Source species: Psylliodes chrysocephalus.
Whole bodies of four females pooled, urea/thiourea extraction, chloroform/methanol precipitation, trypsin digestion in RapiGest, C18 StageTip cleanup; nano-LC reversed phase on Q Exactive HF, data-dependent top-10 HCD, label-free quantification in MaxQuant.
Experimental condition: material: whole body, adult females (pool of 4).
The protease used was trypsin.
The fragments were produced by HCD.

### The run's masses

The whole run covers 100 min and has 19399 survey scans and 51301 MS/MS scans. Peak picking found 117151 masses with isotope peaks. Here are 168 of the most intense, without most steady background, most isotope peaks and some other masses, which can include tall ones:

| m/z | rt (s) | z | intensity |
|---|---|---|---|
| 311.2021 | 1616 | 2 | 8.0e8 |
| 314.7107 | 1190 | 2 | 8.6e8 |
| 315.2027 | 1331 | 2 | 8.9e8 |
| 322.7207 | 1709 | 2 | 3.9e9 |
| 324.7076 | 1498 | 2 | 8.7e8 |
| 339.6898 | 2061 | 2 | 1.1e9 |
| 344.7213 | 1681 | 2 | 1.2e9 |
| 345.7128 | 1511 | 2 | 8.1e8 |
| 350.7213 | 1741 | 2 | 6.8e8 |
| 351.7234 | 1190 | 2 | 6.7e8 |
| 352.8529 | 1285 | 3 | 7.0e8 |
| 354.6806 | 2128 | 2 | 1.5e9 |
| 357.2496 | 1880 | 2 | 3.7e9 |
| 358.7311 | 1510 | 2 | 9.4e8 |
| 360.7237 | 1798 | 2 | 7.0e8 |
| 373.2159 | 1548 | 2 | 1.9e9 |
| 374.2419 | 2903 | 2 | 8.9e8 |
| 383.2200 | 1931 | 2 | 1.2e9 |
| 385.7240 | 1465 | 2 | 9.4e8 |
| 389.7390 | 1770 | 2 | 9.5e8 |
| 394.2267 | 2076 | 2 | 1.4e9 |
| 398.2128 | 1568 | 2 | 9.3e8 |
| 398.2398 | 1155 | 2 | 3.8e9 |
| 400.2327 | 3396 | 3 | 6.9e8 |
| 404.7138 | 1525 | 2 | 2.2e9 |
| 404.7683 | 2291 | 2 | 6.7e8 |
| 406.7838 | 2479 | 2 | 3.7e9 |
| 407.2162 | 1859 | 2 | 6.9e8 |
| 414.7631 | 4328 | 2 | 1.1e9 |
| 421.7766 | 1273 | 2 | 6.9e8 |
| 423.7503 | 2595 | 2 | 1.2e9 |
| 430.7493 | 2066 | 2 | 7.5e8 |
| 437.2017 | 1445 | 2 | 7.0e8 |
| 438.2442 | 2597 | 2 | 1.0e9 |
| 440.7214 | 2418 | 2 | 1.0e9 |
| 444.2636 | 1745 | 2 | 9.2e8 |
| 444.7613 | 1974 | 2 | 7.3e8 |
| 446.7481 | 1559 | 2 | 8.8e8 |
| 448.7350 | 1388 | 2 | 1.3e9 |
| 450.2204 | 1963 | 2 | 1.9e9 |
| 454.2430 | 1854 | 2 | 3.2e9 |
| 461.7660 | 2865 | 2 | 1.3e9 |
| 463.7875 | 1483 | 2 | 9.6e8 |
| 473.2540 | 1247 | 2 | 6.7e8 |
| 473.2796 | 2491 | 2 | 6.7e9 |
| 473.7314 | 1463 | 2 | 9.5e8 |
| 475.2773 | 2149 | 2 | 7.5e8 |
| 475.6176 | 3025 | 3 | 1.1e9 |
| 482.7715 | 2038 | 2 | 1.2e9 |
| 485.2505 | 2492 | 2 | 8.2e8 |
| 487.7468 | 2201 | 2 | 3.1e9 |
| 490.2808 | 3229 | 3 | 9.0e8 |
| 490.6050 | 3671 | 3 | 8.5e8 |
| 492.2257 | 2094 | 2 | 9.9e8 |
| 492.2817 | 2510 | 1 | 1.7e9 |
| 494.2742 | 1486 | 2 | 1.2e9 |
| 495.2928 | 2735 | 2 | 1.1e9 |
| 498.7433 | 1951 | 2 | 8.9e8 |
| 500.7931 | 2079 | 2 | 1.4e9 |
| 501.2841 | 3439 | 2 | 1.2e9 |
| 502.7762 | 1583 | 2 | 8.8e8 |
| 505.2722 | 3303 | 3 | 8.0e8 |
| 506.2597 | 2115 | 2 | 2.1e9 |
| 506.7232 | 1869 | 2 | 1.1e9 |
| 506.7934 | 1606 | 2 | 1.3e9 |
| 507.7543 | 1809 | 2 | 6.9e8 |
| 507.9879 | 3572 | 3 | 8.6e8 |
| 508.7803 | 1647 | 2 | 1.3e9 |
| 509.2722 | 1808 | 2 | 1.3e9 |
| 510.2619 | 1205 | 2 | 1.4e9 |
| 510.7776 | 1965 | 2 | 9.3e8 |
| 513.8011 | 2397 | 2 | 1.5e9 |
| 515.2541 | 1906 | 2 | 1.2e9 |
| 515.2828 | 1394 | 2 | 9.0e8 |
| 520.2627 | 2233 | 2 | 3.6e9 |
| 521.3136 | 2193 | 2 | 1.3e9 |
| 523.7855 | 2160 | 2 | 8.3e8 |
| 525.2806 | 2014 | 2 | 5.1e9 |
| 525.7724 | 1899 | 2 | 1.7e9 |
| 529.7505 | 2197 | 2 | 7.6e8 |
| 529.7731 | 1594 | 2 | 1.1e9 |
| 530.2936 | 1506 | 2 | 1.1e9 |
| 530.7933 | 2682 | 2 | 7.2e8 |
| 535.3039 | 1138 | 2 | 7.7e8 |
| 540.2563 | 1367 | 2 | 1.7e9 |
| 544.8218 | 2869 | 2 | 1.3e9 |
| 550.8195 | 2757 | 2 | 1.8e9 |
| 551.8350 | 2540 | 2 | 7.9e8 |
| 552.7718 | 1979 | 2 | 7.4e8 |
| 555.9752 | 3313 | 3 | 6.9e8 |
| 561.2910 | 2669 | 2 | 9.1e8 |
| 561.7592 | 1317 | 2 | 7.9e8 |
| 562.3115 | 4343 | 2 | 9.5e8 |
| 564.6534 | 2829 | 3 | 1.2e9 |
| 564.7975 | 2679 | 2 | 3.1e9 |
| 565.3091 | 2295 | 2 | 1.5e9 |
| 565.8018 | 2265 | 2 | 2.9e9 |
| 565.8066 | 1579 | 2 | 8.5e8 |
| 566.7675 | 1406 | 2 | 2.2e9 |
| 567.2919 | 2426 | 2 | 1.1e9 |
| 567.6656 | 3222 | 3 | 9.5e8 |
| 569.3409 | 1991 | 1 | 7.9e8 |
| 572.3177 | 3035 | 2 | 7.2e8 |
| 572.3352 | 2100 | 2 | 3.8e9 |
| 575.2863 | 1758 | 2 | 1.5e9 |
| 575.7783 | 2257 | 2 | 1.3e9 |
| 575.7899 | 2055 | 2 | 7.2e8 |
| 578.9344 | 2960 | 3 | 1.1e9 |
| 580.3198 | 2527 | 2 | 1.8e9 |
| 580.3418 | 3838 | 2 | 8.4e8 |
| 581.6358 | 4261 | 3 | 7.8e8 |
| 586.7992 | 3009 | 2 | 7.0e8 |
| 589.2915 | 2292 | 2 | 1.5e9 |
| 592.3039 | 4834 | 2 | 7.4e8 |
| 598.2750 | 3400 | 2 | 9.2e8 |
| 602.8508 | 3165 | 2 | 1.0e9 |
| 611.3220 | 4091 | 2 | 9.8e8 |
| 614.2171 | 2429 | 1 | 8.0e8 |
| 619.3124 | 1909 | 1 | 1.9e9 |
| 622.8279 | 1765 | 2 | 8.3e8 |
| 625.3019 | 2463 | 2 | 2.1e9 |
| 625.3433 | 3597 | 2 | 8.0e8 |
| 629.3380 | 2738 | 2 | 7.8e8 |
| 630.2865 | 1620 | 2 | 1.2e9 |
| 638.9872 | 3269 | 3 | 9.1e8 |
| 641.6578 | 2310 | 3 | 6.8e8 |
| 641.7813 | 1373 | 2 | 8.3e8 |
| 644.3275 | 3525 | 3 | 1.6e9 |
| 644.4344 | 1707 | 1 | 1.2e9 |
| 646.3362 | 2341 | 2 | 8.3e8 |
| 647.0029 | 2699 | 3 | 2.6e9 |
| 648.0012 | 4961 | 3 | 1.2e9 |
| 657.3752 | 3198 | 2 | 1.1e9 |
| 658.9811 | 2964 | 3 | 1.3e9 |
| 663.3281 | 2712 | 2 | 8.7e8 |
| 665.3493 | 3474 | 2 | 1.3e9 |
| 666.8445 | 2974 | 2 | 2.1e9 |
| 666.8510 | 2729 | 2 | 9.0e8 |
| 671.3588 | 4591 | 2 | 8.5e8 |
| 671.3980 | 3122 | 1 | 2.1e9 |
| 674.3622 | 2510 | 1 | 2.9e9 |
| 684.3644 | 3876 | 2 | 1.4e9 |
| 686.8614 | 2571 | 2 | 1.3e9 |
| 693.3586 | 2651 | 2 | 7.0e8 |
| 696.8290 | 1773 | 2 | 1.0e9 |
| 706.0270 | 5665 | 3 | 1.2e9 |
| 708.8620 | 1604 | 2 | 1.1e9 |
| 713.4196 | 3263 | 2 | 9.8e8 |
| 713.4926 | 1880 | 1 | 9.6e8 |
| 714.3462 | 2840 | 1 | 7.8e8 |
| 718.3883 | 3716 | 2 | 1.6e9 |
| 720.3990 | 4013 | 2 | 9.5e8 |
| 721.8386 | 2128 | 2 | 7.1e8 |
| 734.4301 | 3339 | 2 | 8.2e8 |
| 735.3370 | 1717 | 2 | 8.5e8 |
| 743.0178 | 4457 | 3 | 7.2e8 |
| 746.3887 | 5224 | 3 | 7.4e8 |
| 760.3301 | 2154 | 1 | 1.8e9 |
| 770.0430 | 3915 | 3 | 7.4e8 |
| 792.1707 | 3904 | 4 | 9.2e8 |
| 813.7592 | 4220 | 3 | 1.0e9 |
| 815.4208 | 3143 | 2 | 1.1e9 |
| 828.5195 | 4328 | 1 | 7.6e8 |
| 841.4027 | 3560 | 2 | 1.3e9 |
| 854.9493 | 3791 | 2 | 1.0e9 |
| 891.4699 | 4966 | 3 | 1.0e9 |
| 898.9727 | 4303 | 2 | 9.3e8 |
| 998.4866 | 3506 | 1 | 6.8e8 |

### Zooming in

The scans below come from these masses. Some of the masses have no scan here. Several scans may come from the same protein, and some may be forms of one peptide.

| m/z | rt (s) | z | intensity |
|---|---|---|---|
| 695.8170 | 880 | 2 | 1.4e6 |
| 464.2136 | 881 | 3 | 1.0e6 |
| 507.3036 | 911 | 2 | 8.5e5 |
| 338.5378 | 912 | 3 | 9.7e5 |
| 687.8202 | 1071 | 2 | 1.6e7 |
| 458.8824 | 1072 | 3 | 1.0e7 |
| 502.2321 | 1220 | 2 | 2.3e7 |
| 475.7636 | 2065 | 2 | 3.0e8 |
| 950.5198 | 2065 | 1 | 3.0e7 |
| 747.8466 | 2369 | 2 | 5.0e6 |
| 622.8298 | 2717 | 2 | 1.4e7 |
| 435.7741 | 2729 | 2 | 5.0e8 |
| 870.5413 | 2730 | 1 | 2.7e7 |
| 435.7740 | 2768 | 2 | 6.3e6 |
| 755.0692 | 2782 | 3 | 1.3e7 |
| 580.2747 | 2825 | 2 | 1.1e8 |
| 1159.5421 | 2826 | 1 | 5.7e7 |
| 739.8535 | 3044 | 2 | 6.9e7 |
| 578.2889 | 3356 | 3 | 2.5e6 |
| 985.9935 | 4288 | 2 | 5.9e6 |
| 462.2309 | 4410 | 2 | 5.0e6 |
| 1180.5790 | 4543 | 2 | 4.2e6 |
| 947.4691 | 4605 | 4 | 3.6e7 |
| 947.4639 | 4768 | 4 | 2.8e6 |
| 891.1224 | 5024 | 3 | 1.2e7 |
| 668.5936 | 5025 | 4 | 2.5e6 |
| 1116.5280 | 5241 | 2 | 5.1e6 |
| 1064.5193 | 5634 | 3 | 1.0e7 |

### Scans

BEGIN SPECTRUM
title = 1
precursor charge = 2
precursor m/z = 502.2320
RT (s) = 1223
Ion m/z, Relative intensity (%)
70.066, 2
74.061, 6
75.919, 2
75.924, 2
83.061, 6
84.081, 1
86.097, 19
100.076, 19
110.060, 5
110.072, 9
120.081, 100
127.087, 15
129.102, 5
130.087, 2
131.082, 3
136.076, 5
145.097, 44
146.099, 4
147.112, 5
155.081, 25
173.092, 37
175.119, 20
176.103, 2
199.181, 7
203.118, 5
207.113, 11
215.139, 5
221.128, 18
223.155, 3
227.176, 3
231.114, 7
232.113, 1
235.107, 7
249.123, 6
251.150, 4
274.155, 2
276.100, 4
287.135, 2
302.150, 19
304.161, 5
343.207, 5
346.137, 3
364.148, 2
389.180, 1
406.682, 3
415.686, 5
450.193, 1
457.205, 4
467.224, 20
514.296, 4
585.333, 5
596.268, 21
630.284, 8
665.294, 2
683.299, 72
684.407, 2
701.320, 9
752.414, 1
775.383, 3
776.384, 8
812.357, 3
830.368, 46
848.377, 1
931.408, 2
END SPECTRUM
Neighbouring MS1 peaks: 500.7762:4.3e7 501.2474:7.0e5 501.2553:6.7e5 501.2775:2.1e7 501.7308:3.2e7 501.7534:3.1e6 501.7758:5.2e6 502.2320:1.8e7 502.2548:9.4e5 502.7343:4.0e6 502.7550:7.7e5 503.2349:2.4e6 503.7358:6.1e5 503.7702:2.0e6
Fragment annotation:
| m/z | ion |
|---|---|
| 175.119 | y1 |
| 304.161 | y2 |
| 467.224 | y3 |
| 596.268 | y4 |
| 683.299 | y5 |
| 830.368 | y6 |
| 415.686 | y6++ |
| 931.408 | y7 |
| 173.092 | b2 |
| 287.135 | y2-NH3 |
| 450.193 | y3-NH3 |
| 665.294 | y5-H2O |
| 812.357 | y6-H2O |
| 406.682 | y6-H2O++ |
| 457.205 | y7-H2O++ |
| 155.081 | b2-H2O |
| 302.150 | b3-H2O |
| 389.180 | b4-H2O |
| 145.097 | a2 |
| 207.113 | int. FS-CO |
| 221.128 | int. TF-CO |
| 231.114 | int. TF-H2O |
| 235.107 | int. FS |
| 249.123 | int. TF |
| 346.137 | int. FSE-H2O |
| 364.148 | int. FSE |
| 74.061 | imm T |
| 120.081 | imm F |
| 136.076 | imm Y |
| 146.099 | a2 13C |
Interpretation: ATFSEYER picked at isotope +1
P(correct): 99%
From: Annexin (PSYICH_LOCUS8750, A0A9P0GAD9)

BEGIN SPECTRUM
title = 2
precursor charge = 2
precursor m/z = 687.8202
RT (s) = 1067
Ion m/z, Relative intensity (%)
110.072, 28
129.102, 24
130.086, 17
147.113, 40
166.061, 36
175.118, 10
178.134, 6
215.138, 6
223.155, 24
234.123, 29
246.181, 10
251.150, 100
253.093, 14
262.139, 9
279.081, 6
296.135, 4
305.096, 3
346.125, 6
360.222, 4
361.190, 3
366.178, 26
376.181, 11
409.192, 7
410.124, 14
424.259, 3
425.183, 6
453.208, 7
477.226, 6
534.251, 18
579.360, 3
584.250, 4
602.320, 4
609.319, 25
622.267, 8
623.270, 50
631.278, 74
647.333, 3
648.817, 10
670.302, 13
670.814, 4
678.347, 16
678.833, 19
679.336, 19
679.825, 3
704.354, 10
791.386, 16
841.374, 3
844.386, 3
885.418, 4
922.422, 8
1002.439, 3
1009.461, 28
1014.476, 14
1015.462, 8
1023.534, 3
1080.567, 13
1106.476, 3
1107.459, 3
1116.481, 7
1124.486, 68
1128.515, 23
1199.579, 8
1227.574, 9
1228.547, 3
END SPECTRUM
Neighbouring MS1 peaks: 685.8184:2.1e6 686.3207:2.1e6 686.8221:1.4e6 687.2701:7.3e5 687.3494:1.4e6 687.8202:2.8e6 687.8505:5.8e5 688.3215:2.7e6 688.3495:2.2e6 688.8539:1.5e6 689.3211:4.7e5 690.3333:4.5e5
Fragment annotation:
| m/z | ion |
|---|---|
| 147.113 | y1 |
| 262.139 | y2 |
| 376.181 | y3 |
| 477.226 | y4 |
| 534.251 | y5 |
| 647.333 | y6 |
| 704.354 | y7 |
| 791.386 | y8 |
| 922.422 | y9 |
| 1009.461 | y10 |
| 1124.486 | y11 |
| 631.278 | y12++ |
| 251.150 | b2 |
| 366.178 | b3 |
| 453.208 | b4 |
| 584.250 | b5 |
| 129.102 | y1-H2O |
| 130.086 | y1-NH3 |
| 1106.476 | y11-H2O |
| 1107.459 | y11-NH3 |
| 622.267 | y12-H2O++ |
| 223.155 | a2 |
| 253.093 | int. HD |
| 110.072 | imm H |
Interpretation: LHDSMSGLGTNDK
P(correct): 99%
From: Annexin (PSYICH_LOCUS8750, A0A9P0GAD9)

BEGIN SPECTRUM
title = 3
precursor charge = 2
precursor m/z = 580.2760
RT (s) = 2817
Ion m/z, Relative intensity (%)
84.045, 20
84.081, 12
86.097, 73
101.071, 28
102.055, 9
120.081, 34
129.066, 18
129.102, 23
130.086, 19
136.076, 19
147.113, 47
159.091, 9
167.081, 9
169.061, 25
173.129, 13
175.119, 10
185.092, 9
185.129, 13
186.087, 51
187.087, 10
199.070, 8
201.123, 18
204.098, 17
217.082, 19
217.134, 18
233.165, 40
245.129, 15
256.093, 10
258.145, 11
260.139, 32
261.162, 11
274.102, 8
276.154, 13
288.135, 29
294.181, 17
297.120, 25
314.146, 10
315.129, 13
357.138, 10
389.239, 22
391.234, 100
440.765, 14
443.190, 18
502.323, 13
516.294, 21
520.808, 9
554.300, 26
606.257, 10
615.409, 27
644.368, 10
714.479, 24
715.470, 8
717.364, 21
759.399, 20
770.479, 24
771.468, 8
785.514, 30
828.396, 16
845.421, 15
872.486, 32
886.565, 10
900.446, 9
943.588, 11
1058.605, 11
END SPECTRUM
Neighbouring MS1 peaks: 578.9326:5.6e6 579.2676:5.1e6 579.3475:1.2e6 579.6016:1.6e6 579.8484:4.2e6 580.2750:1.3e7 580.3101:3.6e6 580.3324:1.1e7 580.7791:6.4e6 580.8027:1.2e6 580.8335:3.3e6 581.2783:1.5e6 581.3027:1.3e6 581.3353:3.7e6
Fragment annotation:
| m/z | ion |
|---|---|
| 147.113 | y1 |
| 294.181 | y2 |
| 391.234 | y3 |
| 554.300 | y4 |
| 717.364 | y5 |
| 845.421 | y6 |
| 315.129 | b3 |
| 443.190 | b4 |
| 606.257 | b5 |
| 129.102 | y1-H2O |
| 130.086 | y1-NH3 |
| 828.396 | y6-NH3 |
| 169.061 | b2-H2O |
| 297.120 | b3-H2O |
| 102.055 | a1 |
| 314.146 | int. GQQ |
| 84.045 | imm Q-NH3 |
| 84.081 | imm K-NH3 |
| 101.071 | imm Q |
| 120.081 | imm F |
| 136.076 | imm Y |
Interpretation: (+42.01)-SGQQYYPFK
P(correct): 99%
From: Annexin (PSYICH_LOCUS8750, A0A9P0GAD9)

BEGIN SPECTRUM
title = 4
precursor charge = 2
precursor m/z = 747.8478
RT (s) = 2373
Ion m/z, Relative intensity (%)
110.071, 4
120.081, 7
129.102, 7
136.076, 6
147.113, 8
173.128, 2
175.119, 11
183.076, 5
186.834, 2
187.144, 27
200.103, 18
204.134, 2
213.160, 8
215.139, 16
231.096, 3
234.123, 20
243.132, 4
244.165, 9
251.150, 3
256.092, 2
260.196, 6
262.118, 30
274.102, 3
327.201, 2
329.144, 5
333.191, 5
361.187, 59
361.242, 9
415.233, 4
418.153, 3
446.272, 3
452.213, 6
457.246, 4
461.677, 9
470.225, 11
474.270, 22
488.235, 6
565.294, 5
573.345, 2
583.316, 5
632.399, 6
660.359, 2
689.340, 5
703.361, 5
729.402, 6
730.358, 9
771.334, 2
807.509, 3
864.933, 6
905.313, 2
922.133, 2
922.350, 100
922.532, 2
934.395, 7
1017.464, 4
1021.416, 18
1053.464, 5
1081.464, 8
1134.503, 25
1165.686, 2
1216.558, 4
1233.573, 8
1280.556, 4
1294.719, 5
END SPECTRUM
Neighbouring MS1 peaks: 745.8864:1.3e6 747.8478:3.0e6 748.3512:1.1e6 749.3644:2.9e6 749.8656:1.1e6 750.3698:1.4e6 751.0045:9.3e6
Fragment annotation:
| m/z | ion |
|---|---|
| 175.119 | y1 |
| 922.350 | y7 |
| 461.677 | y7++ |
| 1021.416 | y8 |
| 1134.503 | y9 |
| 1233.573 | y10 |
| 262.118 | b2 |
| 361.187 | b3 |
| 474.270 | b4 |
| 573.345 | b5 |
| 905.313 | y7-NH3 |
| 1216.558 | y10-NH3 |
| 457.246 | b4-NH3 |
| 234.123 | a2 |
| 333.191 | a3 |
| 446.272 | a4 |
| 213.160 | int. VL |
| 120.081 | imm F |
Interpretation: NFVLVPC(+57.02)SEC(+57.02)NR
P(correct): 80%

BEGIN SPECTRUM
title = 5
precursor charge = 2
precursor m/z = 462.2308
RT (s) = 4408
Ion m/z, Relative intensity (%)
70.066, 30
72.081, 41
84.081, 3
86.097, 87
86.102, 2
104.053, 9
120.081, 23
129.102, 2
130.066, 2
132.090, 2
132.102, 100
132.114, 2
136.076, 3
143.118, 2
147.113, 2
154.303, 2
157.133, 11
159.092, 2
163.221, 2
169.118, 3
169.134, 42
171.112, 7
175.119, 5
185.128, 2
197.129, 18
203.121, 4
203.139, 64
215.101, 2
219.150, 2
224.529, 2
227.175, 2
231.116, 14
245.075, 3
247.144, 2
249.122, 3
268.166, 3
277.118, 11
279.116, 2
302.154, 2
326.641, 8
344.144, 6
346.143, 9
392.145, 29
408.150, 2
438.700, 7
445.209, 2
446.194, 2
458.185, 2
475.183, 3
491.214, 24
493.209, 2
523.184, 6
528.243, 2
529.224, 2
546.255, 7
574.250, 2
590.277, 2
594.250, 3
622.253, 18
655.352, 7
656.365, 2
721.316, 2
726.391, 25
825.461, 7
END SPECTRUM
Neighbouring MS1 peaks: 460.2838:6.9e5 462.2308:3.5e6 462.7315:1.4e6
Fragment annotation:
| m/z | ion |
|---|---|
| 132.102 | y1 |
| 203.139 | y2 |
| 277.118 | b2 |
| 392.145 | b3 |
| 491.214 | b4 |
| 622.253 | b5 |
| 721.316 | b6 |
| 185.128 | y2-H2O |
| 249.122 | a2 |
| 143.118 | int. VA-CO |
| 171.112 | int. VA |
| 203.121 | int. VM-CO |
| 215.101 | int. DV |
| 231.116 | int. VM |
| 245.075 | int. ED |
| 302.154 | int. MVA |
| 344.144 | int. EDV |
| 346.143 | int. DVM |
| 445.209 | int. DVMV |
| 475.183 | int. EDVM |
| 72.081 | imm V |
| 86.097 | imm L/I |
| 104.053 | imm M |
| 120.081 | imm F |
Interpretation: FEDVMVAL
P(correct): 98%
From: Annexin (PSYICH_LOCUS8750, A0A9P0GAD9)

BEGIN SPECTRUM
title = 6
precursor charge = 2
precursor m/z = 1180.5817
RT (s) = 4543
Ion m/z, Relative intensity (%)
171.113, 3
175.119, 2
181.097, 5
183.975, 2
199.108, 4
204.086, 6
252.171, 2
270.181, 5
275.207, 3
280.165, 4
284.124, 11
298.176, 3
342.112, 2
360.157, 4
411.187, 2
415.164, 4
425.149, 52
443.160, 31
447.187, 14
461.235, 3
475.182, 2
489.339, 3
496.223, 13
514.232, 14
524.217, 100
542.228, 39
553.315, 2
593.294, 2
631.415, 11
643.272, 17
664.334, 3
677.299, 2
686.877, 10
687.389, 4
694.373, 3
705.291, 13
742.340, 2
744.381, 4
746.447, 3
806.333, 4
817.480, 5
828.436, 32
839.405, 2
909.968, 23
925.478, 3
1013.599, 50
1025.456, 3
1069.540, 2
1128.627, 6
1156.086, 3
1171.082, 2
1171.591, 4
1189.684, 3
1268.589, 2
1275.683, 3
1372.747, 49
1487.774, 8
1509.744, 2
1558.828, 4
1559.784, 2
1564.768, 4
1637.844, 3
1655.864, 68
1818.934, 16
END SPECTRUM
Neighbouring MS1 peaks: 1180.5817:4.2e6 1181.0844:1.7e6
Fragment annotation:
| m/z | ion |
|---|---|
| 275.207 | y2 |
| 489.339 | y4 |
| 631.415 | y6 |
| 746.447 | y7 |
| 817.480 | y8 |
| 1013.599 | y10 |
| 1128.627 | y11 |
| 1275.683 | y12 |
| 1372.747 | y13 |
| 686.877 | y13++ |
| 1487.774 | y14 |
| 1655.864 | y16 |
| 828.436 | y16++ |
| 1818.934 | y17 |
| 909.968 | y17++ |
| 342.112 | b3 |
| 443.160 | b4 |
| 542.228 | b5 |
| 705.291 | b6 |
| 1637.844 | y16-H2O |
| 425.149 | b4-H2O |
| 524.217 | b5-H2O |
| 415.164 | a4 |
| 514.232 | a5 |
| 677.299 | a6 |
| 171.113 | int. VA |
| 181.097 | int. TP-H2O |
| 199.108 | int. TP |
| 280.165 | int. PTV-H2O |
| 284.124 | int. PAD |
| 298.176 | int. PTV |
| 360.157 | int. DPF |
| 447.187 | int. YPAD |
| 475.182 | int. DPFD |
| 643.272 | int. PADPFD |
Interpretation: C(+39.99)TPTVYPADPFDPVADAATLKK
P(correct): 70%
From: Annexin (PSYICH_LOCUS8750, A0A9P0GAD9), if the peptide is right

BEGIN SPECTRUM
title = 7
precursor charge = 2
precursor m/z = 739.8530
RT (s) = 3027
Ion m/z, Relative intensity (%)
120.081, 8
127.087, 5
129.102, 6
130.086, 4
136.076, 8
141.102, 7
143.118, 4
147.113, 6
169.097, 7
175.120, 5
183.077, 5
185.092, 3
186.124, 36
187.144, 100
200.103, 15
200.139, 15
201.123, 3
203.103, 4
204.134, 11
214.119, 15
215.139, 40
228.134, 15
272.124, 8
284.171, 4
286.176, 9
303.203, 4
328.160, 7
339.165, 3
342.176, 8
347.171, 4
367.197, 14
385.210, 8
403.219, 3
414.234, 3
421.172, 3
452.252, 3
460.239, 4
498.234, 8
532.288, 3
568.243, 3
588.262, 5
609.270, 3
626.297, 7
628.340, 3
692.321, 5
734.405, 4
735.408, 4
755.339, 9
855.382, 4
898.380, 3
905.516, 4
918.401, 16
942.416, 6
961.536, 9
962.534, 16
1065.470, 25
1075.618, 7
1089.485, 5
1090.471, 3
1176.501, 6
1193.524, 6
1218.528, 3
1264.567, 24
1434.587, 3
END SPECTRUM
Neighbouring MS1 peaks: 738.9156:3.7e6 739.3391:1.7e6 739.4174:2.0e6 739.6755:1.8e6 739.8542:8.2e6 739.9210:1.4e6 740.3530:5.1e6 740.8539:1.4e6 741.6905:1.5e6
Fragment annotation:
| m/z | ion |
|---|---|
| 147.113 | y1 |
| 204.134 | y2 |
| 367.197 | y3 |
| 498.234 | y4 |
| 626.297 | y5 |
| 755.339 | y6 |
| 918.401 | y7 |
| 1065.470 | y8 |
| 1193.524 | y9 |
| 1264.567 | y10 |
| 215.139 | b2 |
| 286.176 | b3 |
| 414.234 | b4 |
| 129.102 | y1-H2O |
| 130.086 | y1-NH3 |
| 186.124 | y2-H2O |
| 609.270 | y5-NH3 |
| 1176.501 | y9-NH3 |
| 588.262 | y9-H2O++ |
| 187.144 | a2 |
| 200.103 | int. AQ |
| 347.171 | int. AQF |
| 421.172 | int. YEQ |
| 568.243 | int. QFYE |
| 120.081 | imm F |
| 136.076 | imm Y |
Interpretation: TIAQFYEQMYGK
P(correct): 99%
From: Annexin (PSYICH_LOCUS8750, A0A9P0GAD9)

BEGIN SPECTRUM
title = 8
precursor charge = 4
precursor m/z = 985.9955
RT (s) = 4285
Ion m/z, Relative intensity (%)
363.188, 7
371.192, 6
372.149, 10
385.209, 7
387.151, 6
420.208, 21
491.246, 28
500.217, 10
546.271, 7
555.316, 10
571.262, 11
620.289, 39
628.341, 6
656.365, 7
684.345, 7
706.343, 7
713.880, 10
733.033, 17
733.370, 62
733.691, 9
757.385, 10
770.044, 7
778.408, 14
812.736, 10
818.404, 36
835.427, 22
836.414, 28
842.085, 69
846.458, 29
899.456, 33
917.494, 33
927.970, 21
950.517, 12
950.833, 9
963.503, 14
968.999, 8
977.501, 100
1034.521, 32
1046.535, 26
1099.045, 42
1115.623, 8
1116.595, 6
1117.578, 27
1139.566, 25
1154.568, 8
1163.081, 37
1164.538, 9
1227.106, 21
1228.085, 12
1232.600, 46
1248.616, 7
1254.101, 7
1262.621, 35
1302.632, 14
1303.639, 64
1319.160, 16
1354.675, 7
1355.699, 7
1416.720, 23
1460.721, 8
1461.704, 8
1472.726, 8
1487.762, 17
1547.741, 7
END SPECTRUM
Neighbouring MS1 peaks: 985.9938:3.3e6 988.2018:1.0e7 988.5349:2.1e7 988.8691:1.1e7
Fragment annotation:
| m/z | ion |
|---|---|
| 363.188 | y3 |
| 420.208 | y4 |
| 491.246 | y5 |
| 620.289 | y6 |
| 733.370 | y7 |
| 846.458 | y8 |
| 917.494 | y9 |
| 1046.535 | y10 |
| 1117.578 | y11 |
| 1232.600 | y12 |
| 1303.639 | y13 |
| 1416.720 | y14 |
| 1487.762 | y15 |
| 656.365 | b11++ |
| 713.880 | b12++ |
| 778.408 | b13++ |
| 835.427 | b14++ |
| 899.456 | b15++ |
| 927.970 | b16++ |
| 977.501 | b17++ |
| 1034.521 | b18++ |
| 1099.045 | b19++ |
| 733.033 | b19+++ |
| 1163.081 | b20++ |
| 1227.106 | b21++ |
| 818.404 | b21+++ |
| 1262.621 | b22++ |
| 842.085 | b22+++ |
| 1319.160 | b23++ |
| 1354.675 | b24++ |
| 1547.741 | b28++ |
| 968.999 | b17-NH3++ |
| 1154.568 | b20-NH3++ |
| 1254.101 | b22-NH3++ |
| 371.192 | int. ALAD |
| 372.149 | int. ENQ |
| 385.209 | int. AEAL |
| 387.151 | int. ADAE |
Interpretation: RLC(+57.02)ISLVQANRDENQGVNEQQALADAEALIEAGESK picked at isotope +1
P(correct): 98%
From: Annexin (PSYICH_LOCUS8750, A0A9P0GAD9)

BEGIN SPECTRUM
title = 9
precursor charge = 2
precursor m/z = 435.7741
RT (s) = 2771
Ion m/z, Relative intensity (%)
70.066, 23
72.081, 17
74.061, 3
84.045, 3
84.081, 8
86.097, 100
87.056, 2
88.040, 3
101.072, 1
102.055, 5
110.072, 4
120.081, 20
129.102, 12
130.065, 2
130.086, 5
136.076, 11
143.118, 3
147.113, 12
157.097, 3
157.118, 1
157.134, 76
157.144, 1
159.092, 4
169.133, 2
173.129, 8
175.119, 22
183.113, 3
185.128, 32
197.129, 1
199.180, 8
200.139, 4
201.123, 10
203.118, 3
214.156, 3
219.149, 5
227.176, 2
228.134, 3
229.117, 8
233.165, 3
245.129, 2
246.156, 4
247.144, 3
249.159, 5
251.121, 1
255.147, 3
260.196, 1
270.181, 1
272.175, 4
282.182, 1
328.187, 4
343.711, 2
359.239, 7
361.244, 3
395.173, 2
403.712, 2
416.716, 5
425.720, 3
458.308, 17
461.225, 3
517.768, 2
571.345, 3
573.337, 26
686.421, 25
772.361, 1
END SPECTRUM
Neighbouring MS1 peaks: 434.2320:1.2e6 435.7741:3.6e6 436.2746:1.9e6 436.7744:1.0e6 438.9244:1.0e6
Fragment annotation:
| m/z | ion |
|---|---|
| 175.119 | y1 |
| 246.156 | y2 |
| 359.239 | y3 |
| 458.308 | y4 |
| 573.337 | y5 |
| 686.421 | y6 |
| 343.711 | y6++ |
| 185.128 | b2 |
| 157.134 | a2 |
| 199.180 | int. II-CO |
| 201.123 | int. ID-CO |
| 227.176 | int. II |
| 229.117 | int. ID |
| 328.187 | int. IDV |
| 72.081 | imm V |
| 86.097 | imm L/I |
| 88.040 | imm D |
Interpretation: AIIDVLAR
P(correct): 99%
From: Annexin (PSYICH_LOCUS8750, A0A9P0GAD9)

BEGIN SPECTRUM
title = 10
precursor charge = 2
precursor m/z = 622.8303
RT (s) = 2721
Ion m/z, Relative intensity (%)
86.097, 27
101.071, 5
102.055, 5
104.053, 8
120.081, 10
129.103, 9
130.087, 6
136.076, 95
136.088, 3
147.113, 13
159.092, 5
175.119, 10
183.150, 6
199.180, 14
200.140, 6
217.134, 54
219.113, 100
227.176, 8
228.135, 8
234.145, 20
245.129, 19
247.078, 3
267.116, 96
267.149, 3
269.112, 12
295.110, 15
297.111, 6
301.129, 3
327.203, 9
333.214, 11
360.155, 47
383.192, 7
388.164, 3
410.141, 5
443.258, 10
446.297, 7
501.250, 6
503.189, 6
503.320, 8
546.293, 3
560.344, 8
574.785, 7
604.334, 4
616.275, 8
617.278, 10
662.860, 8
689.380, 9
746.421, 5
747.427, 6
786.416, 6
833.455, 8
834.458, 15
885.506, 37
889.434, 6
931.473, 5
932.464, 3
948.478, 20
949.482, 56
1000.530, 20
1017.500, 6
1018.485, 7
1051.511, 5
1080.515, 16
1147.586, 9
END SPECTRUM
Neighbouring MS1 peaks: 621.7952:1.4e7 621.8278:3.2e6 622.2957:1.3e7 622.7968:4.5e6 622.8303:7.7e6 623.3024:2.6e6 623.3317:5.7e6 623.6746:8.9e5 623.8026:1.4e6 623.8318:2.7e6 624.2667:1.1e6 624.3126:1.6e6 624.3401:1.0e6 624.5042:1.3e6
Fragment annotation:
| m/z | ion |
|---|---|
| 147.113 | y1 |
| 503.320 | y5 |
| 689.380 | y7 |
| 885.506 | y9 |
| 443.258 | y9++ |
| 1000.530 | y10 |
| 245.129 | b2 |
| 360.155 | b3 |
| 129.103 | y1-H2O |
| 130.087 | y1-NH3 |
| 217.134 | a2 |
| 383.192 | int. DPVA |
| 86.097 | imm L/I |
| 120.081 | imm F |
Interpretation: PFDPVADAATLK
P(correct): 99%
From: Annexin (PSYICH_LOCUS8750, A0A9P0GAD9)

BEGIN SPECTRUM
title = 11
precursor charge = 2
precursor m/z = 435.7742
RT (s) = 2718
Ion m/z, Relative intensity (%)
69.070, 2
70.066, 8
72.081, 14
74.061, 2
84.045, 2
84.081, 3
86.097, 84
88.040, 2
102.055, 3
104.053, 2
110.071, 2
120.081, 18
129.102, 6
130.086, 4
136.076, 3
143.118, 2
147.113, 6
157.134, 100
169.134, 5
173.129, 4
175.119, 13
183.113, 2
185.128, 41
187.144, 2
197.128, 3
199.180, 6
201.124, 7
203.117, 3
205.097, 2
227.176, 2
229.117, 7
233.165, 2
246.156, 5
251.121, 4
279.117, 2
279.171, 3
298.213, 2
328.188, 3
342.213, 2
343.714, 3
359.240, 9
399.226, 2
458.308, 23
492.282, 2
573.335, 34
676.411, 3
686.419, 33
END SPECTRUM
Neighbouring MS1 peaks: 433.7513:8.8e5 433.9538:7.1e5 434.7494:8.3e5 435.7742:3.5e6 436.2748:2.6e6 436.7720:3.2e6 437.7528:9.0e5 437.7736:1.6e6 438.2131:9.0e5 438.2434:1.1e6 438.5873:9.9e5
Same precursor as scan 9. Shared peaks include scan 9's b2, y1, y2, y3, y4, y5, y6 and y6++.
Fragment annotation:
| m/z | ion |
|---|---|
| 175.119 | y1 |
| 246.156 | y2 |
| 359.240 | y3 |
| 458.308 | y4 |
| 573.335 | y5 |
| 686.419 | y6 |
| 343.714 | y6++ |
| 185.128 | b2 |
| 298.213 | b3 |
| 342.213 | y3-NH3 |
| 157.134 | a2 |
| 199.180 | int. II-CO |
| 201.124 | int. ID-CO |
| 227.176 | int. II |
| 229.117 | int. ID |
| 328.188 | int. IDV |
| 399.226 | int. DVLA |
| 72.081 | imm V |
| 86.097 | imm L/I |
| 88.040 | imm D |
Interpretation: AIIDVLAR
P(correct): 99%
From: Annexin (PSYICH_LOCUS8750, A0A9P0GAD9)

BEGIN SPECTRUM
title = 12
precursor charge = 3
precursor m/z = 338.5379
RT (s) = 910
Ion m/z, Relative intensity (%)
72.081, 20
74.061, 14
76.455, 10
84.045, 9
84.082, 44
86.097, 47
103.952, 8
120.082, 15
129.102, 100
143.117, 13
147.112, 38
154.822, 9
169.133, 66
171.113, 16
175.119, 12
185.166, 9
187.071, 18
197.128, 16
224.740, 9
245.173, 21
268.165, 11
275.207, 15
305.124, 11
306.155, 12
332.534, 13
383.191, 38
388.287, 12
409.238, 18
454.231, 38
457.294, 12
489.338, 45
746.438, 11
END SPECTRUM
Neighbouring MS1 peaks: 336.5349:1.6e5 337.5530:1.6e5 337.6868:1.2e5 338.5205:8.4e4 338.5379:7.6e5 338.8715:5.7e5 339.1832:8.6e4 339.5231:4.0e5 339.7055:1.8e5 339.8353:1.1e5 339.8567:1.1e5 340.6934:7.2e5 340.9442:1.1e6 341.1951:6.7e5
Fragment annotation:
| m/z | ion |
|---|---|
| 147.112 | y1 |
| 74.061 | y1++ |
| 275.207 | y2 |
| 388.287 | y3 |
| 489.338 | y4 |
| 245.173 | y4++ |
| 746.438 | y7 |
| 409.238 | y8++ |
| 197.128 | b2 |
| 268.165 | b3 |
| 383.191 | b4 |
| 454.231 | b5 |
| 129.102 | y1-H2O |
| 169.133 | a2 |
| 332.534 | precursor-H2O+++ |
| 143.117 | int. VA-CO |
| 171.113 | int. VA |
| 187.071 | int. AD |
| 72.081 | imm V |
| 84.082 | imm K-NH3 |
| 86.097 | imm L/I |
Interpretation: PVADAATLKK
P(correct): 99%
From: Annexin (PSYICH_LOCUS8750, A0A9P0GAD9)

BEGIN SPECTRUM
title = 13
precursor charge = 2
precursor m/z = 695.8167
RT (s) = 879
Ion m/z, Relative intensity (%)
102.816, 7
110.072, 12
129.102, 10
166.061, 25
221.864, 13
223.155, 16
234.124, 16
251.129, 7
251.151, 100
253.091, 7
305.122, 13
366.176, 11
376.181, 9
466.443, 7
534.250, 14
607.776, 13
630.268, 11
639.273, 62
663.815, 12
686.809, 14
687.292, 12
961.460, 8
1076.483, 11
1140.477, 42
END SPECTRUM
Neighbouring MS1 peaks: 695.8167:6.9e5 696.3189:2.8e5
Against scan 2, this peptide measures about 15.99 Da heavier. The peaks in common include that scan's b2, b3, y3 and y5. Shifted by that mass, divided by the ion's charge: scan 2's y11 to 1140.477, y12++ to 639.273.
Fragment annotation:
| m/z | ion |
|---|---|
| 376.181 | y3 |
| 534.250 | y5 |
| 1140.477 | y11 |
| 639.273 | y12++ |
| 251.151 | b2 |
| 366.176 | b3 |
| 129.102 | y1-H2O |
| 961.460 | y10-CH4SO |
| 1076.483 | y11-CH4SO |
| 630.268 | y12-H2O++ |
| 223.155 | a2 |
| 663.815 | precursor-CH4SO++ |
| 686.809 | precursor-H2O++ |
| 253.091 | int. HD |
| 110.072 | imm H |
Interpretation: LHDSM(+15.99)SGLGTNDK
P(correct): 90%
From: Annexin (PSYICH_LOCUS8750, A0A9P0GAD9)

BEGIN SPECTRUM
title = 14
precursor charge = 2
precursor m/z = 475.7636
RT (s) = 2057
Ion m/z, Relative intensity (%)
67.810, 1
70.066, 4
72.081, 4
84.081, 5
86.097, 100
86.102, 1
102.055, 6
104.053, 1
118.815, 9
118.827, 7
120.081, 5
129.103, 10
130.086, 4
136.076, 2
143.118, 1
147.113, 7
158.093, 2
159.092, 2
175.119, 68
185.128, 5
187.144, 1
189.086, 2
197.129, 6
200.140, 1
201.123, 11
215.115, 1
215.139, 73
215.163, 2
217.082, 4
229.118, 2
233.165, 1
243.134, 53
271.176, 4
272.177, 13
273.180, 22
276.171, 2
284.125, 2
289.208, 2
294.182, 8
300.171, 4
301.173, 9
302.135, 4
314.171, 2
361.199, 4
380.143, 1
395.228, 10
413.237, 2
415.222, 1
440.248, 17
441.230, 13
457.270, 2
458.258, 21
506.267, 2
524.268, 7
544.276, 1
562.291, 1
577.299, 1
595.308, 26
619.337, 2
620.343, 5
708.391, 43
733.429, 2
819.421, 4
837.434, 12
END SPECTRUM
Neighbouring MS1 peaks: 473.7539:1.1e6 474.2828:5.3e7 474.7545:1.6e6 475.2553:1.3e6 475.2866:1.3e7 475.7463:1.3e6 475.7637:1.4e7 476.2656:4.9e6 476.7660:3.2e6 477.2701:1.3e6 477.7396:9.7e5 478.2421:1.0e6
Fragment annotation:
| m/z | ion |
|---|---|
| 147.113 | y1 |
| 294.182 | y2 |
| 395.228 | y3 |
| 524.268 | y4 |
| 595.308 | y5 |
| 708.391 | y6 |
| 837.434 | y7 |
| 243.134 | b2 |
| 129.103 | y1-H2O |
| 130.086 | y1-NH3 |
| 276.171 | y2-H2O |
| 577.299 | y5-H2O |
| 819.421 | y7-H2O |
| 215.139 | a2 |
| 185.128 | int. IA |
| 284.125 | int. AET-H2O |
| 302.135 | int. AET |
| 314.171 | int. EIA |
| 84.081 | imm K-NH3 |
| 86.097 | imm L/I |
| 102.055 | imm E |
| 120.081 | imm F |
Interpretation: LEIAETFK
P(correct): 99%
From: Annexin (PSYICH_LOCUS8750, A0A9P0GAD9)

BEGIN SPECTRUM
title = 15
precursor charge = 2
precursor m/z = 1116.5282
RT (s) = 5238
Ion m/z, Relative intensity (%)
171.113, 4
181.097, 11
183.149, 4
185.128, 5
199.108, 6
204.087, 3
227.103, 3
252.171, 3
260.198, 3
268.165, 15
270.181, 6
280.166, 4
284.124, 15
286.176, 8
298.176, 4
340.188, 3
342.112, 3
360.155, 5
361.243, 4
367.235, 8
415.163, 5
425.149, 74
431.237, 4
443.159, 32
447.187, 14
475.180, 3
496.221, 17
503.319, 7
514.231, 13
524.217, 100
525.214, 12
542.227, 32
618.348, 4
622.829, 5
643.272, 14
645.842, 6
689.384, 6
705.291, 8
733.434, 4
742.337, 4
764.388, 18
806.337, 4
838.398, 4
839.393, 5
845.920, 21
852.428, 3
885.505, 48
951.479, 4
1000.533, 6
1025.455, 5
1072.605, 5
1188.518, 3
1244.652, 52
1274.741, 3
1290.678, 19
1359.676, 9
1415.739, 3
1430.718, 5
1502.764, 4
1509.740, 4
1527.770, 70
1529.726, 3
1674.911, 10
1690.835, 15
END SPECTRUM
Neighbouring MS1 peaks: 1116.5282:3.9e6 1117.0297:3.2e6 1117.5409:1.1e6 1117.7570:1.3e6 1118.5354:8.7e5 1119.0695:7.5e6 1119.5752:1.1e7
Relative to scan 10, this peptide measures about 987.40 Da heavier. The peaks in common include that scan's y5, y7, y9 and y10.
Fragment annotation:
| m/z | ion |
|---|---|
| 260.198 | y2 |
| 361.243 | y3 |
| 503.319 | y5 |
| 618.348 | y6 |
| 689.384 | y7 |
| 885.505 | y9 |
| 1000.533 | y10 |
| 1244.652 | y12 |
| 622.829 | y12++ |
| 1359.676 | y13 |
| 1430.718 | y14 |
| 1527.770 | y15 |
| 764.388 | y15++ |
| 1690.835 | y16 |
| 845.920 | y16++ |
| 342.112 | b3 |
| 443.159 | b4 |
| 542.227 | b5 |
| 705.291 | b6 |
| 425.149 | b4-H2O |
| 524.217 | b5-H2O |
| 415.163 | a4 |
| 514.231 | a5 |
| 171.113 | int. VA |
| 181.097 | int. TP-H2O |
| 199.108 | int. TP |
| 268.165 | int. PVA |
| 280.166 | int. PTV-H2O |
| 284.124 | int. PAD |
| 286.176 | int. ATL |
| 298.176 | int. PTV |
| 360.155 | int. DPF |
| 447.187 | int. YPAD |
| 475.180 | int. DPFD |
| 643.272 | int. PADPFD |
Interpretation: C(+39.99)TPTVYPADPFDPVADAATLK
P(correct): 70%
From: Annexin (PSYICH_LOCUS8750, A0A9P0GAD9), if the peptide is right

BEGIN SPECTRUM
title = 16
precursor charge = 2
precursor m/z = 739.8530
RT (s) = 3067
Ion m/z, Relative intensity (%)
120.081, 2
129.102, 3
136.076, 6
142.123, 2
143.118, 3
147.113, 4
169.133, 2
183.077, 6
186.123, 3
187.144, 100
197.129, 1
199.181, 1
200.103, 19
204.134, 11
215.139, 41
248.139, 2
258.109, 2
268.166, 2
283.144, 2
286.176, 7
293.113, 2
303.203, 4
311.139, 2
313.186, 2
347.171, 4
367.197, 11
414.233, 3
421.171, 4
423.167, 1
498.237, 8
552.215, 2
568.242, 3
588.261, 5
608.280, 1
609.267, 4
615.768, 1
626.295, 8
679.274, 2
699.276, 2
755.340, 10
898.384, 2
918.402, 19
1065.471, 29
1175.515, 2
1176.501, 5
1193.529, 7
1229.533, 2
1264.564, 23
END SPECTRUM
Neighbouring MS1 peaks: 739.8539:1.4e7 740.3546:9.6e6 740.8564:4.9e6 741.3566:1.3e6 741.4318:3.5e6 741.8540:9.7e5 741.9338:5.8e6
The same precursor as scan 7. Shared peaks include that scan's y3, y4, y5, y6, y7, y8, y9 and y10.
Fragment annotation:
| m/z | ion |
|---|---|
| 147.113 | y1 |
| 204.134 | y2 |
| 367.197 | y3 |
| 498.237 | y4 |
| 626.295 | y5 |
| 755.340 | y6 |
| 918.402 | y7 |
| 1065.471 | y8 |
| 1193.529 | y9 |
| 1264.564 | y10 |
| 215.139 | b2 |
| 286.176 | b3 |
| 414.233 | b4 |
| 129.102 | y1-H2O |
| 186.123 | y2-H2O |
| 609.267 | y5-NH3 |
| 1175.515 | y9-H2O |
| 1176.501 | y9-NH3 |
| 588.261 | y9-H2O++ |
| 197.129 | b2-H2O |
| 268.166 | b3-H2O |
| 187.144 | a2 |
| 200.103 | int. AQ |
| 258.109 | int. EQ |
| 283.144 | int. FY-CO |
| 293.113 | int. YE |
| 311.139 | int. FY |
| 313.186 | int. IAQ |
| 347.171 | int. AQF |
| 421.171 | int. YEQ |
| 423.167 | int. QMY |
| 552.215 | int. YEQM |
| 568.242 | int. QFYE |
| 120.081 | imm F |
| 136.076 | imm Y |
Interpretation: TIAQFYEQMYGK
P(correct): 99%
From: Annexin (PSYICH_LOCUS8750, A0A9P0GAD9)

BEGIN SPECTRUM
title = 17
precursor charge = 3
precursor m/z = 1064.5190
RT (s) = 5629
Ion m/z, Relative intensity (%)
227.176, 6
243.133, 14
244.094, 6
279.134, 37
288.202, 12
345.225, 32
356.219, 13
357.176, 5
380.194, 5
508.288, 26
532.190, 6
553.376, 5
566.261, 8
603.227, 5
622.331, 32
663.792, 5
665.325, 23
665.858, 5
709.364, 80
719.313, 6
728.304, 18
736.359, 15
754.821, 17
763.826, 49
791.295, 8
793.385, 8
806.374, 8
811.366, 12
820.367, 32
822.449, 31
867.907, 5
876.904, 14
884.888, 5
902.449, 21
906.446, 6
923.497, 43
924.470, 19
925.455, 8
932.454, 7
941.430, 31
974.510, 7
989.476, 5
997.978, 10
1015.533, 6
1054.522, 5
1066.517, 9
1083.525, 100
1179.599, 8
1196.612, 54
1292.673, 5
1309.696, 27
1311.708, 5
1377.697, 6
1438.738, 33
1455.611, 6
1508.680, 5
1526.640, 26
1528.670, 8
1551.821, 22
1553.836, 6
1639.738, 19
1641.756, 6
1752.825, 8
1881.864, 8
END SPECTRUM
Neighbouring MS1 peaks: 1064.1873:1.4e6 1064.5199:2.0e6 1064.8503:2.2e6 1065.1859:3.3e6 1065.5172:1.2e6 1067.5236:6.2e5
Fragment annotation:
| m/z | ion |
|---|---|
| 288.202 | y2 |
| 345.225 | y3 |
| 508.288 | y4 |
| 622.331 | y5 |
| 709.364 | y6 |
| 822.449 | y7 |
| 923.497 | y8 |
| 1083.525 | y9 |
| 1196.612 | y10 |
| 1309.696 | y11 |
| 1438.738 | y12 |
| 1551.821 | y13 |
| 243.133 | b2 |
| 380.194 | b3 |
| 566.261 | b5 |
| 665.325 | b6 |
| 736.359 | b7 |
| 793.385 | b8 |
| 663.792 | b13++ |
| 1455.611 | b14 |
| 728.304 | b14++ |
| 1526.640 | b15 |
| 763.826 | b15++ |
| 1639.738 | b16 |
| 820.367 | b16++ |
| 1752.825 | b17 |
| 876.904 | b17++ |
| 1881.864 | b18 |
| 941.430 | b18++ |
| 997.978 | b19++ |
| 1054.522 | b20++ |
| 1292.673 | y11-NH3 |
| 754.821 | b15-H2O++ |
| 811.366 | b16-H2O++ |
| 867.907 | b17-H2O++ |
| 227.176 | int. II |
| 356.219 | int. IIE |
| 357.176 | int. DAVA |
Interpretation: ELHDAVAGMGTDEEAIIEILC(+57.02)TLSNYGIR picked at isotope +1
P(correct): 98%
From: Annexin (PSYICH_LOCUS8750, A0A9P0GAD9)

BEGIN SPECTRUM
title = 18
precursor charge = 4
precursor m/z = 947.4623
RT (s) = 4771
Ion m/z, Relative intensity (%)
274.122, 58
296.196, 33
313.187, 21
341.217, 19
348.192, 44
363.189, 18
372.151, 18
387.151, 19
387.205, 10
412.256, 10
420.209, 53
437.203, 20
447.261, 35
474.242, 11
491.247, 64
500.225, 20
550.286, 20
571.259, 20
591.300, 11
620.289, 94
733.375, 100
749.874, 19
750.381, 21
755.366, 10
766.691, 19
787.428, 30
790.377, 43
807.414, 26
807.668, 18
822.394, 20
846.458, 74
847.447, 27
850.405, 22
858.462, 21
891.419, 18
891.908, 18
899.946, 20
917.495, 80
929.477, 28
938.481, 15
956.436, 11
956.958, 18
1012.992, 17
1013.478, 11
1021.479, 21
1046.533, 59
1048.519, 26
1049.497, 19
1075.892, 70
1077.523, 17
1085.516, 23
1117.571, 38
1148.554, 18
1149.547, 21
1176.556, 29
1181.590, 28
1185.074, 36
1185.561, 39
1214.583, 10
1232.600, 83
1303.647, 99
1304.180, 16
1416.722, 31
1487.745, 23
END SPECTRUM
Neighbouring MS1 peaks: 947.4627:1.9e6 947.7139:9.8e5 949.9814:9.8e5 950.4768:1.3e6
Fragment annotation:
| m/z | ion |
|---|---|
| 363.189 | y3 |
| 420.209 | y4 |
| 491.247 | y5 |
| 620.289 | y6 |
| 733.375 | y7 |
| 846.458 | y8 |
| 917.495 | y9 |
| 1046.533 | y10 |
| 1117.571 | y11 |
| 1232.600 | y12 |
| 1303.647 | y13 |
| 1416.722 | y14 |
| 1487.745 | y15 |
| 274.122 | b2 |
| 387.205 | b3 |
| 474.242 | b4 |
| 850.405 | b15++ |
| 899.946 | b16++ |
| 956.958 | b17++ |
| 1021.479 | b18++ |
| 1085.516 | b19++ |
| 1149.547 | b20++ |
| 1185.074 | b21++ |
| 550.286 | y11-H2O++ |
| 1214.583 | y12-H2O |
| 891.419 | b16-NH3++ |
| 1176.556 | b21-NH3++ |
| 313.187 | int. QAL |
| 341.217 | int. LVQ |
| 372.151 | int. NEQ |
| 387.151 | int. ADAE |
| 412.256 | int. LVQA |
Interpretation: LC(+57.02)ISLVQANRDEN(+0.98)QGVNEQQALADAEALIEAGESK picked at isotope +2
P(correct): 35%
Lower-ranked matches: LC(+57.02)ISLVQAN(+0.98)RDENQGVNEQQALADAEALIEAGESK picked at isotope +2 (confidence 35%); LC(+57.02)ISLVQ(+0.98)ANRDENQGVNEQQALADAEALIEAGESK picked at isotope +2 (confidence 10%); LC(+57.02)ISLVQANRDENQ(+0.98)GVNEQQALADAEALIEAGESK picked at isotope +2 (confidence 5%)
From: Annexin (PSYICH_LOCUS8750, A0A9P0GAD9)

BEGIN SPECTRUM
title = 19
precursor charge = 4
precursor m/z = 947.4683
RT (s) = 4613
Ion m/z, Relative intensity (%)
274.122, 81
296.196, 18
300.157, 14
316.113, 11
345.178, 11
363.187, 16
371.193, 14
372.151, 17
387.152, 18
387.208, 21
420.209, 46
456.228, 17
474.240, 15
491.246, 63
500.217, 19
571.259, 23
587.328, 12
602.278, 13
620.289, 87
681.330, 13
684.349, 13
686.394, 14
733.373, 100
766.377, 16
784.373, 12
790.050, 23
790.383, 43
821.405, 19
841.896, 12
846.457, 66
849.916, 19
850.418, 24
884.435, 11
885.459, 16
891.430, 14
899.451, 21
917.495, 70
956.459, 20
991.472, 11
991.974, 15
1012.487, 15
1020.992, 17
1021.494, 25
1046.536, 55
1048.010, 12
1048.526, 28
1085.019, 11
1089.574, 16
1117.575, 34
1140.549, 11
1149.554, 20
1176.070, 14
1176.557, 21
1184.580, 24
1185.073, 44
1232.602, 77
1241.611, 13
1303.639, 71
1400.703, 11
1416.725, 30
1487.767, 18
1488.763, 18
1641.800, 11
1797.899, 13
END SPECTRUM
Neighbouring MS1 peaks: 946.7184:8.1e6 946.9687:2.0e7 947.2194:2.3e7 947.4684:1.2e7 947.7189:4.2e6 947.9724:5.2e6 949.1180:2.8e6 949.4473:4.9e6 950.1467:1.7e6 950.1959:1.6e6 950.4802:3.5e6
Fragment annotation:
| m/z | ion |
|---|---|
| 363.187 | y3 |
| 420.209 | y4 |
| 491.246 | y5 |
| 620.289 | y6 |
| 733.373 | y7 |
| 846.457 | y8 |
| 917.495 | y9 |
| 1046.536 | y10 |
| 1117.575 | y11 |
| 1232.602 | y12 |
| 1303.639 | y13 |
| 1416.725 | y14 |
| 1487.767 | y15 |
| 274.122 | b2 |
| 387.208 | b3 |
| 474.240 | b4 |
| 587.328 | b5 |
| 686.394 | b6 |
| 1641.800 | b14 |
| 821.405 | b14++ |
| 849.916 | b15++ |
| 1797.899 | b16 |
| 899.451 | b16++ |
| 1020.992 | b18++ |
| 1085.019 | b19++ |
| 1184.580 | b21++ |
| 345.178 | y3-H2O |
| 602.278 | y6-H2O |
| 456.228 | b4-H2O |
| 1012.487 | b18-NH3++ |
| 1140.549 | b20-NH3++ |
| 300.157 | int. LAD |
| 316.113 | int. DAE |
| 371.193 | int. ALAD |
| 372.151 | int. ENQ |
| 387.152 | int. ADAE |
| 850.418 | b15++ 13C |
| 1021.494 | b18++ 13C |
| 1185.073 | b21++ 13C |
| 1488.763 | y15 13C |
Interpretation: LC(+57.02)ISLVQANRDENQGVNEQQALADAEALIEAGESK picked at isotope +3
P(correct): 85%
Lower-ranked matches: LC(+57.02)ISLVQANRDENQGVNEQQ(+0.98)ALADAEALIEAGESK picked at isotope +2 (confidence 10%)
The extra dalton could be deamidation or an isotope peak.
From: Annexin (PSYICH_LOCUS8750, A0A9P0GAD9)

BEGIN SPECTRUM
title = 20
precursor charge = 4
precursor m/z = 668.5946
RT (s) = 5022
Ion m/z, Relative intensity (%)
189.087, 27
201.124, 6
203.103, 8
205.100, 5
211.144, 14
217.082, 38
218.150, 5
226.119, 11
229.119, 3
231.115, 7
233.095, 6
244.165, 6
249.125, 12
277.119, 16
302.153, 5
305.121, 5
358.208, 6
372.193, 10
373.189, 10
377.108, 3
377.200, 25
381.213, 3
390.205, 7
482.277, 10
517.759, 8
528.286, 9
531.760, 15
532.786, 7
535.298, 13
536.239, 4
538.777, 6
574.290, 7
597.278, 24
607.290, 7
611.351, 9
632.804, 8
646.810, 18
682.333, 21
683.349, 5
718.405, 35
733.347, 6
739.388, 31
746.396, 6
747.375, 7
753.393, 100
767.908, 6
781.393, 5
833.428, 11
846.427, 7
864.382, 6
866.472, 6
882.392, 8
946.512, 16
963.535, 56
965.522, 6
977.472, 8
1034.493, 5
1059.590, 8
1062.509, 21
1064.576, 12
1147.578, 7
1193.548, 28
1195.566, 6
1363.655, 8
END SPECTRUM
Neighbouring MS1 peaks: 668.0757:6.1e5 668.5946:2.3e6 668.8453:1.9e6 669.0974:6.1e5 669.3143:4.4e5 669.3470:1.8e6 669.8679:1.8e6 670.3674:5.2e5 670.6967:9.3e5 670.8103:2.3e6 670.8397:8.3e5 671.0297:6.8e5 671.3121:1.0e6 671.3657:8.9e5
Fragment annotation:
| m/z | ion |
|---|---|
| 218.150 | y2 |
| 381.213 | y3 |
| 528.286 | y4 |
| 753.393 | y6 |
| 377.200 | y6++ |
| 866.472 | y7 |
| 963.535 | y8 |
| 1064.576 | y9 |
| 532.786 | y9++ |
| 217.082 | b2 |
| 1062.509 | b10 |
| 531.760 | b10++ |
| 1193.548 | b11 |
| 597.278 | b11++ |
| 646.810 | b12++ |
| 1363.655 | b13 |
| 682.333 | b13++ |
| 201.124 | y2-NH3 |
| 946.512 | y8-NH3 |
| 189.087 | a2 |
| 205.100 | int. MT-CO |
| 211.144 | int. PL |
| 226.119 | int. PQ |
| 231.115 | int. VM |
| 233.095 | int. MT |
| 249.125 | int. FE-CO |
| 277.119 | int. FE |
| 302.153 | int. MVA |
| 373.189 | int. PQF |
| 607.290 | int. PQFYA |
Interpretation: SELGGKFEDVMVALMTPLPQFYAK
P(correct): 99%
From: Annexin (PSYICH_LOCUS8750, A0A9P0GAD9)

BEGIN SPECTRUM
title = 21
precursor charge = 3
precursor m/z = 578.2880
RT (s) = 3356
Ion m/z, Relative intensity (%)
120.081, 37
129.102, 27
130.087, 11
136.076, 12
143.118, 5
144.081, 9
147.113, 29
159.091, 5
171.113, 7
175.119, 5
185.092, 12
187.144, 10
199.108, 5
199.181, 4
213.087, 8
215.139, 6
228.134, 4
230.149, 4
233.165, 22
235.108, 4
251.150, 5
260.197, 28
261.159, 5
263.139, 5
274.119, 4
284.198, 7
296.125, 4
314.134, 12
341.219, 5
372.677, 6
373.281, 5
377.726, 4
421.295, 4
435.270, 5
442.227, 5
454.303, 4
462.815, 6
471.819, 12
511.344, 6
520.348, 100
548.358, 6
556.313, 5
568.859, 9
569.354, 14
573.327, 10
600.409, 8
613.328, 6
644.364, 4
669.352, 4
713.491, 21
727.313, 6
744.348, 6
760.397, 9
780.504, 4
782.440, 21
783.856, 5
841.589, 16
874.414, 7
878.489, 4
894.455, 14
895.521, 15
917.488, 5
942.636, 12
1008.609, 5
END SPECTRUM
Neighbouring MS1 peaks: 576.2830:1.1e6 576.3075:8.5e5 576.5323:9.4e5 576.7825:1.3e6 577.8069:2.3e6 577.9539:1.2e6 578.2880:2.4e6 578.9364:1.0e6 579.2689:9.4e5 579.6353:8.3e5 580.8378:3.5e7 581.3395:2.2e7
Fragment annotation:
| m/z | ion |
|---|---|
| 147.113 | y1 |
| 260.197 | y2 |
| 573.327 | y5 |
| 644.364 | y6 |
| 874.414 | y8 |
| 215.139 | b2 |
| 129.102 | y1-H2O |
| 130.087 | y1-NH3 |
| 187.144 | a2 |
| 159.091 | imm W |
Interpretation: TLESWIQDDAPSEIK picked at isotope +1
P(correct): 90%
From: Annexin (PSYICH_LOCUS8750, A0A9P0GAD9)

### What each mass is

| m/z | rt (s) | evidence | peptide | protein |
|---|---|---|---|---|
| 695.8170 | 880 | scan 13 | LHDSM(+15.99)SGLGTNDK | Annexin (A0A9P0GAD9) |
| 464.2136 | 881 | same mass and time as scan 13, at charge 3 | LHDSM(+15.99)SGLGTNDK | Annexin (A0A9P0GAD9) |
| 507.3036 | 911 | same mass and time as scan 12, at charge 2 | PVADAATLKK | Annexin (A0A9P0GAD9) |
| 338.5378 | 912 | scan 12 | PVADAATLKK | Annexin (A0A9P0GAD9) |
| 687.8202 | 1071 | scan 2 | LHDSMSGLGTNDK | Annexin (A0A9P0GAD9) |
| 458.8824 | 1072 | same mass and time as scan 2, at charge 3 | LHDSMSGLGTNDK | Annexin (A0A9P0GAD9) |
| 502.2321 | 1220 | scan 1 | ATFSEYER picked at isotope +1 | Annexin (A0A9P0GAD9) |
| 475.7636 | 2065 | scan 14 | LEIAETFK | Annexin (A0A9P0GAD9) |
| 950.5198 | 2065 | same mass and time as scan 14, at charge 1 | LEIAETFK | Annexin (A0A9P0GAD9) |
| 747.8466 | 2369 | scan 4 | NFVLVPC(+57.02)SEC(+57.02)NR (uncertain) | - |
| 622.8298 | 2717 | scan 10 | PFDPVADAATLK | Annexin (A0A9P0GAD9) |
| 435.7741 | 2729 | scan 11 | AIIDVLAR | Annexin (A0A9P0GAD9) |
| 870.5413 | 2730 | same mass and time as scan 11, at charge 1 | AIIDVLAR | Annexin (A0A9P0GAD9) |
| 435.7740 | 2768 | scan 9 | AIIDVLAR | Annexin (A0A9P0GAD9) |
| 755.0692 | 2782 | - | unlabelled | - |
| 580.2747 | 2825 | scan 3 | (+42.01)-SGQQYYPFK | Annexin (A0A9P0GAD9) |
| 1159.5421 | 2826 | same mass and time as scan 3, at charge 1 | (+42.01)-SGQQYYPFK | Annexin (A0A9P0GAD9) |
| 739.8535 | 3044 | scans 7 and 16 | TIAQFYEQMYGK | Annexin (A0A9P0GAD9) |
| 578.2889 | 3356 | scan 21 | TLESWIQDDAPSEIK picked at isotope +1 | Annexin (A0A9P0GAD9) |
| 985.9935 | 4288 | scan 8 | RLC(+57.02)ISLVQANRDENQGVNEQQALADAEALIEAGESK picked at isotope +1 | Annexin (A0A9P0GAD9) |
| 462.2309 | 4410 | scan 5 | FEDVMVAL | Annexin (A0A9P0GAD9) |
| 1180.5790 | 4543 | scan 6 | C(+39.99)TPTVYPADPFDPVADAATLKK (uncertain) | Annexin (A0A9P0GAD9), if the peptide is right |
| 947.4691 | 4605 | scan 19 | LC(+57.02)ISLVQANRDENQGVNEQQALADAEALIEAGESK picked at isotope +3 | Annexin (A0A9P0GAD9) |
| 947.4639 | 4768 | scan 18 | LC(+57.02)ISLVQANRDEN(+0.98)QGVNEQQALADAEALIEAGESK picked at isotope +2 (uncertain) | Annexin (A0A9P0GAD9) |
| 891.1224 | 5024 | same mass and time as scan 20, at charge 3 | SELGGKFEDVMVALMTPLPQFYAK | Annexin (A0A9P0GAD9) |
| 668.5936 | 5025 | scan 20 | SELGGKFEDVMVALMTPLPQFYAK | Annexin (A0A9P0GAD9) |
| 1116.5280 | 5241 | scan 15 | C(+39.99)TPTVYPADPFDPVADAATLK (uncertain) | Annexin (A0A9P0GAD9), if the peptide is right |
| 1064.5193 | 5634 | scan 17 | ELHDAVAGMGTDEEAIIEILC(+57.02)TLSNYGIR picked at isotope +1 | Annexin (A0A9P0GAD9) |

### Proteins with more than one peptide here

- Scans 1, 2, 3, 5, 7, 8, 9, 10, 11, 12, 13, 14, 16, 17, 18, 19, 20 and 21: 14 peptides of Annexin (PSYICH_LOCUS8750, A0A9P0GAD9). These scans cover residues 2-10, 20-32, 43-50, 57-64, 77-141, 157-192, 214-221, 261-273 and 301-315 of its 325 residues. Scans 6 and 15 may belong here too.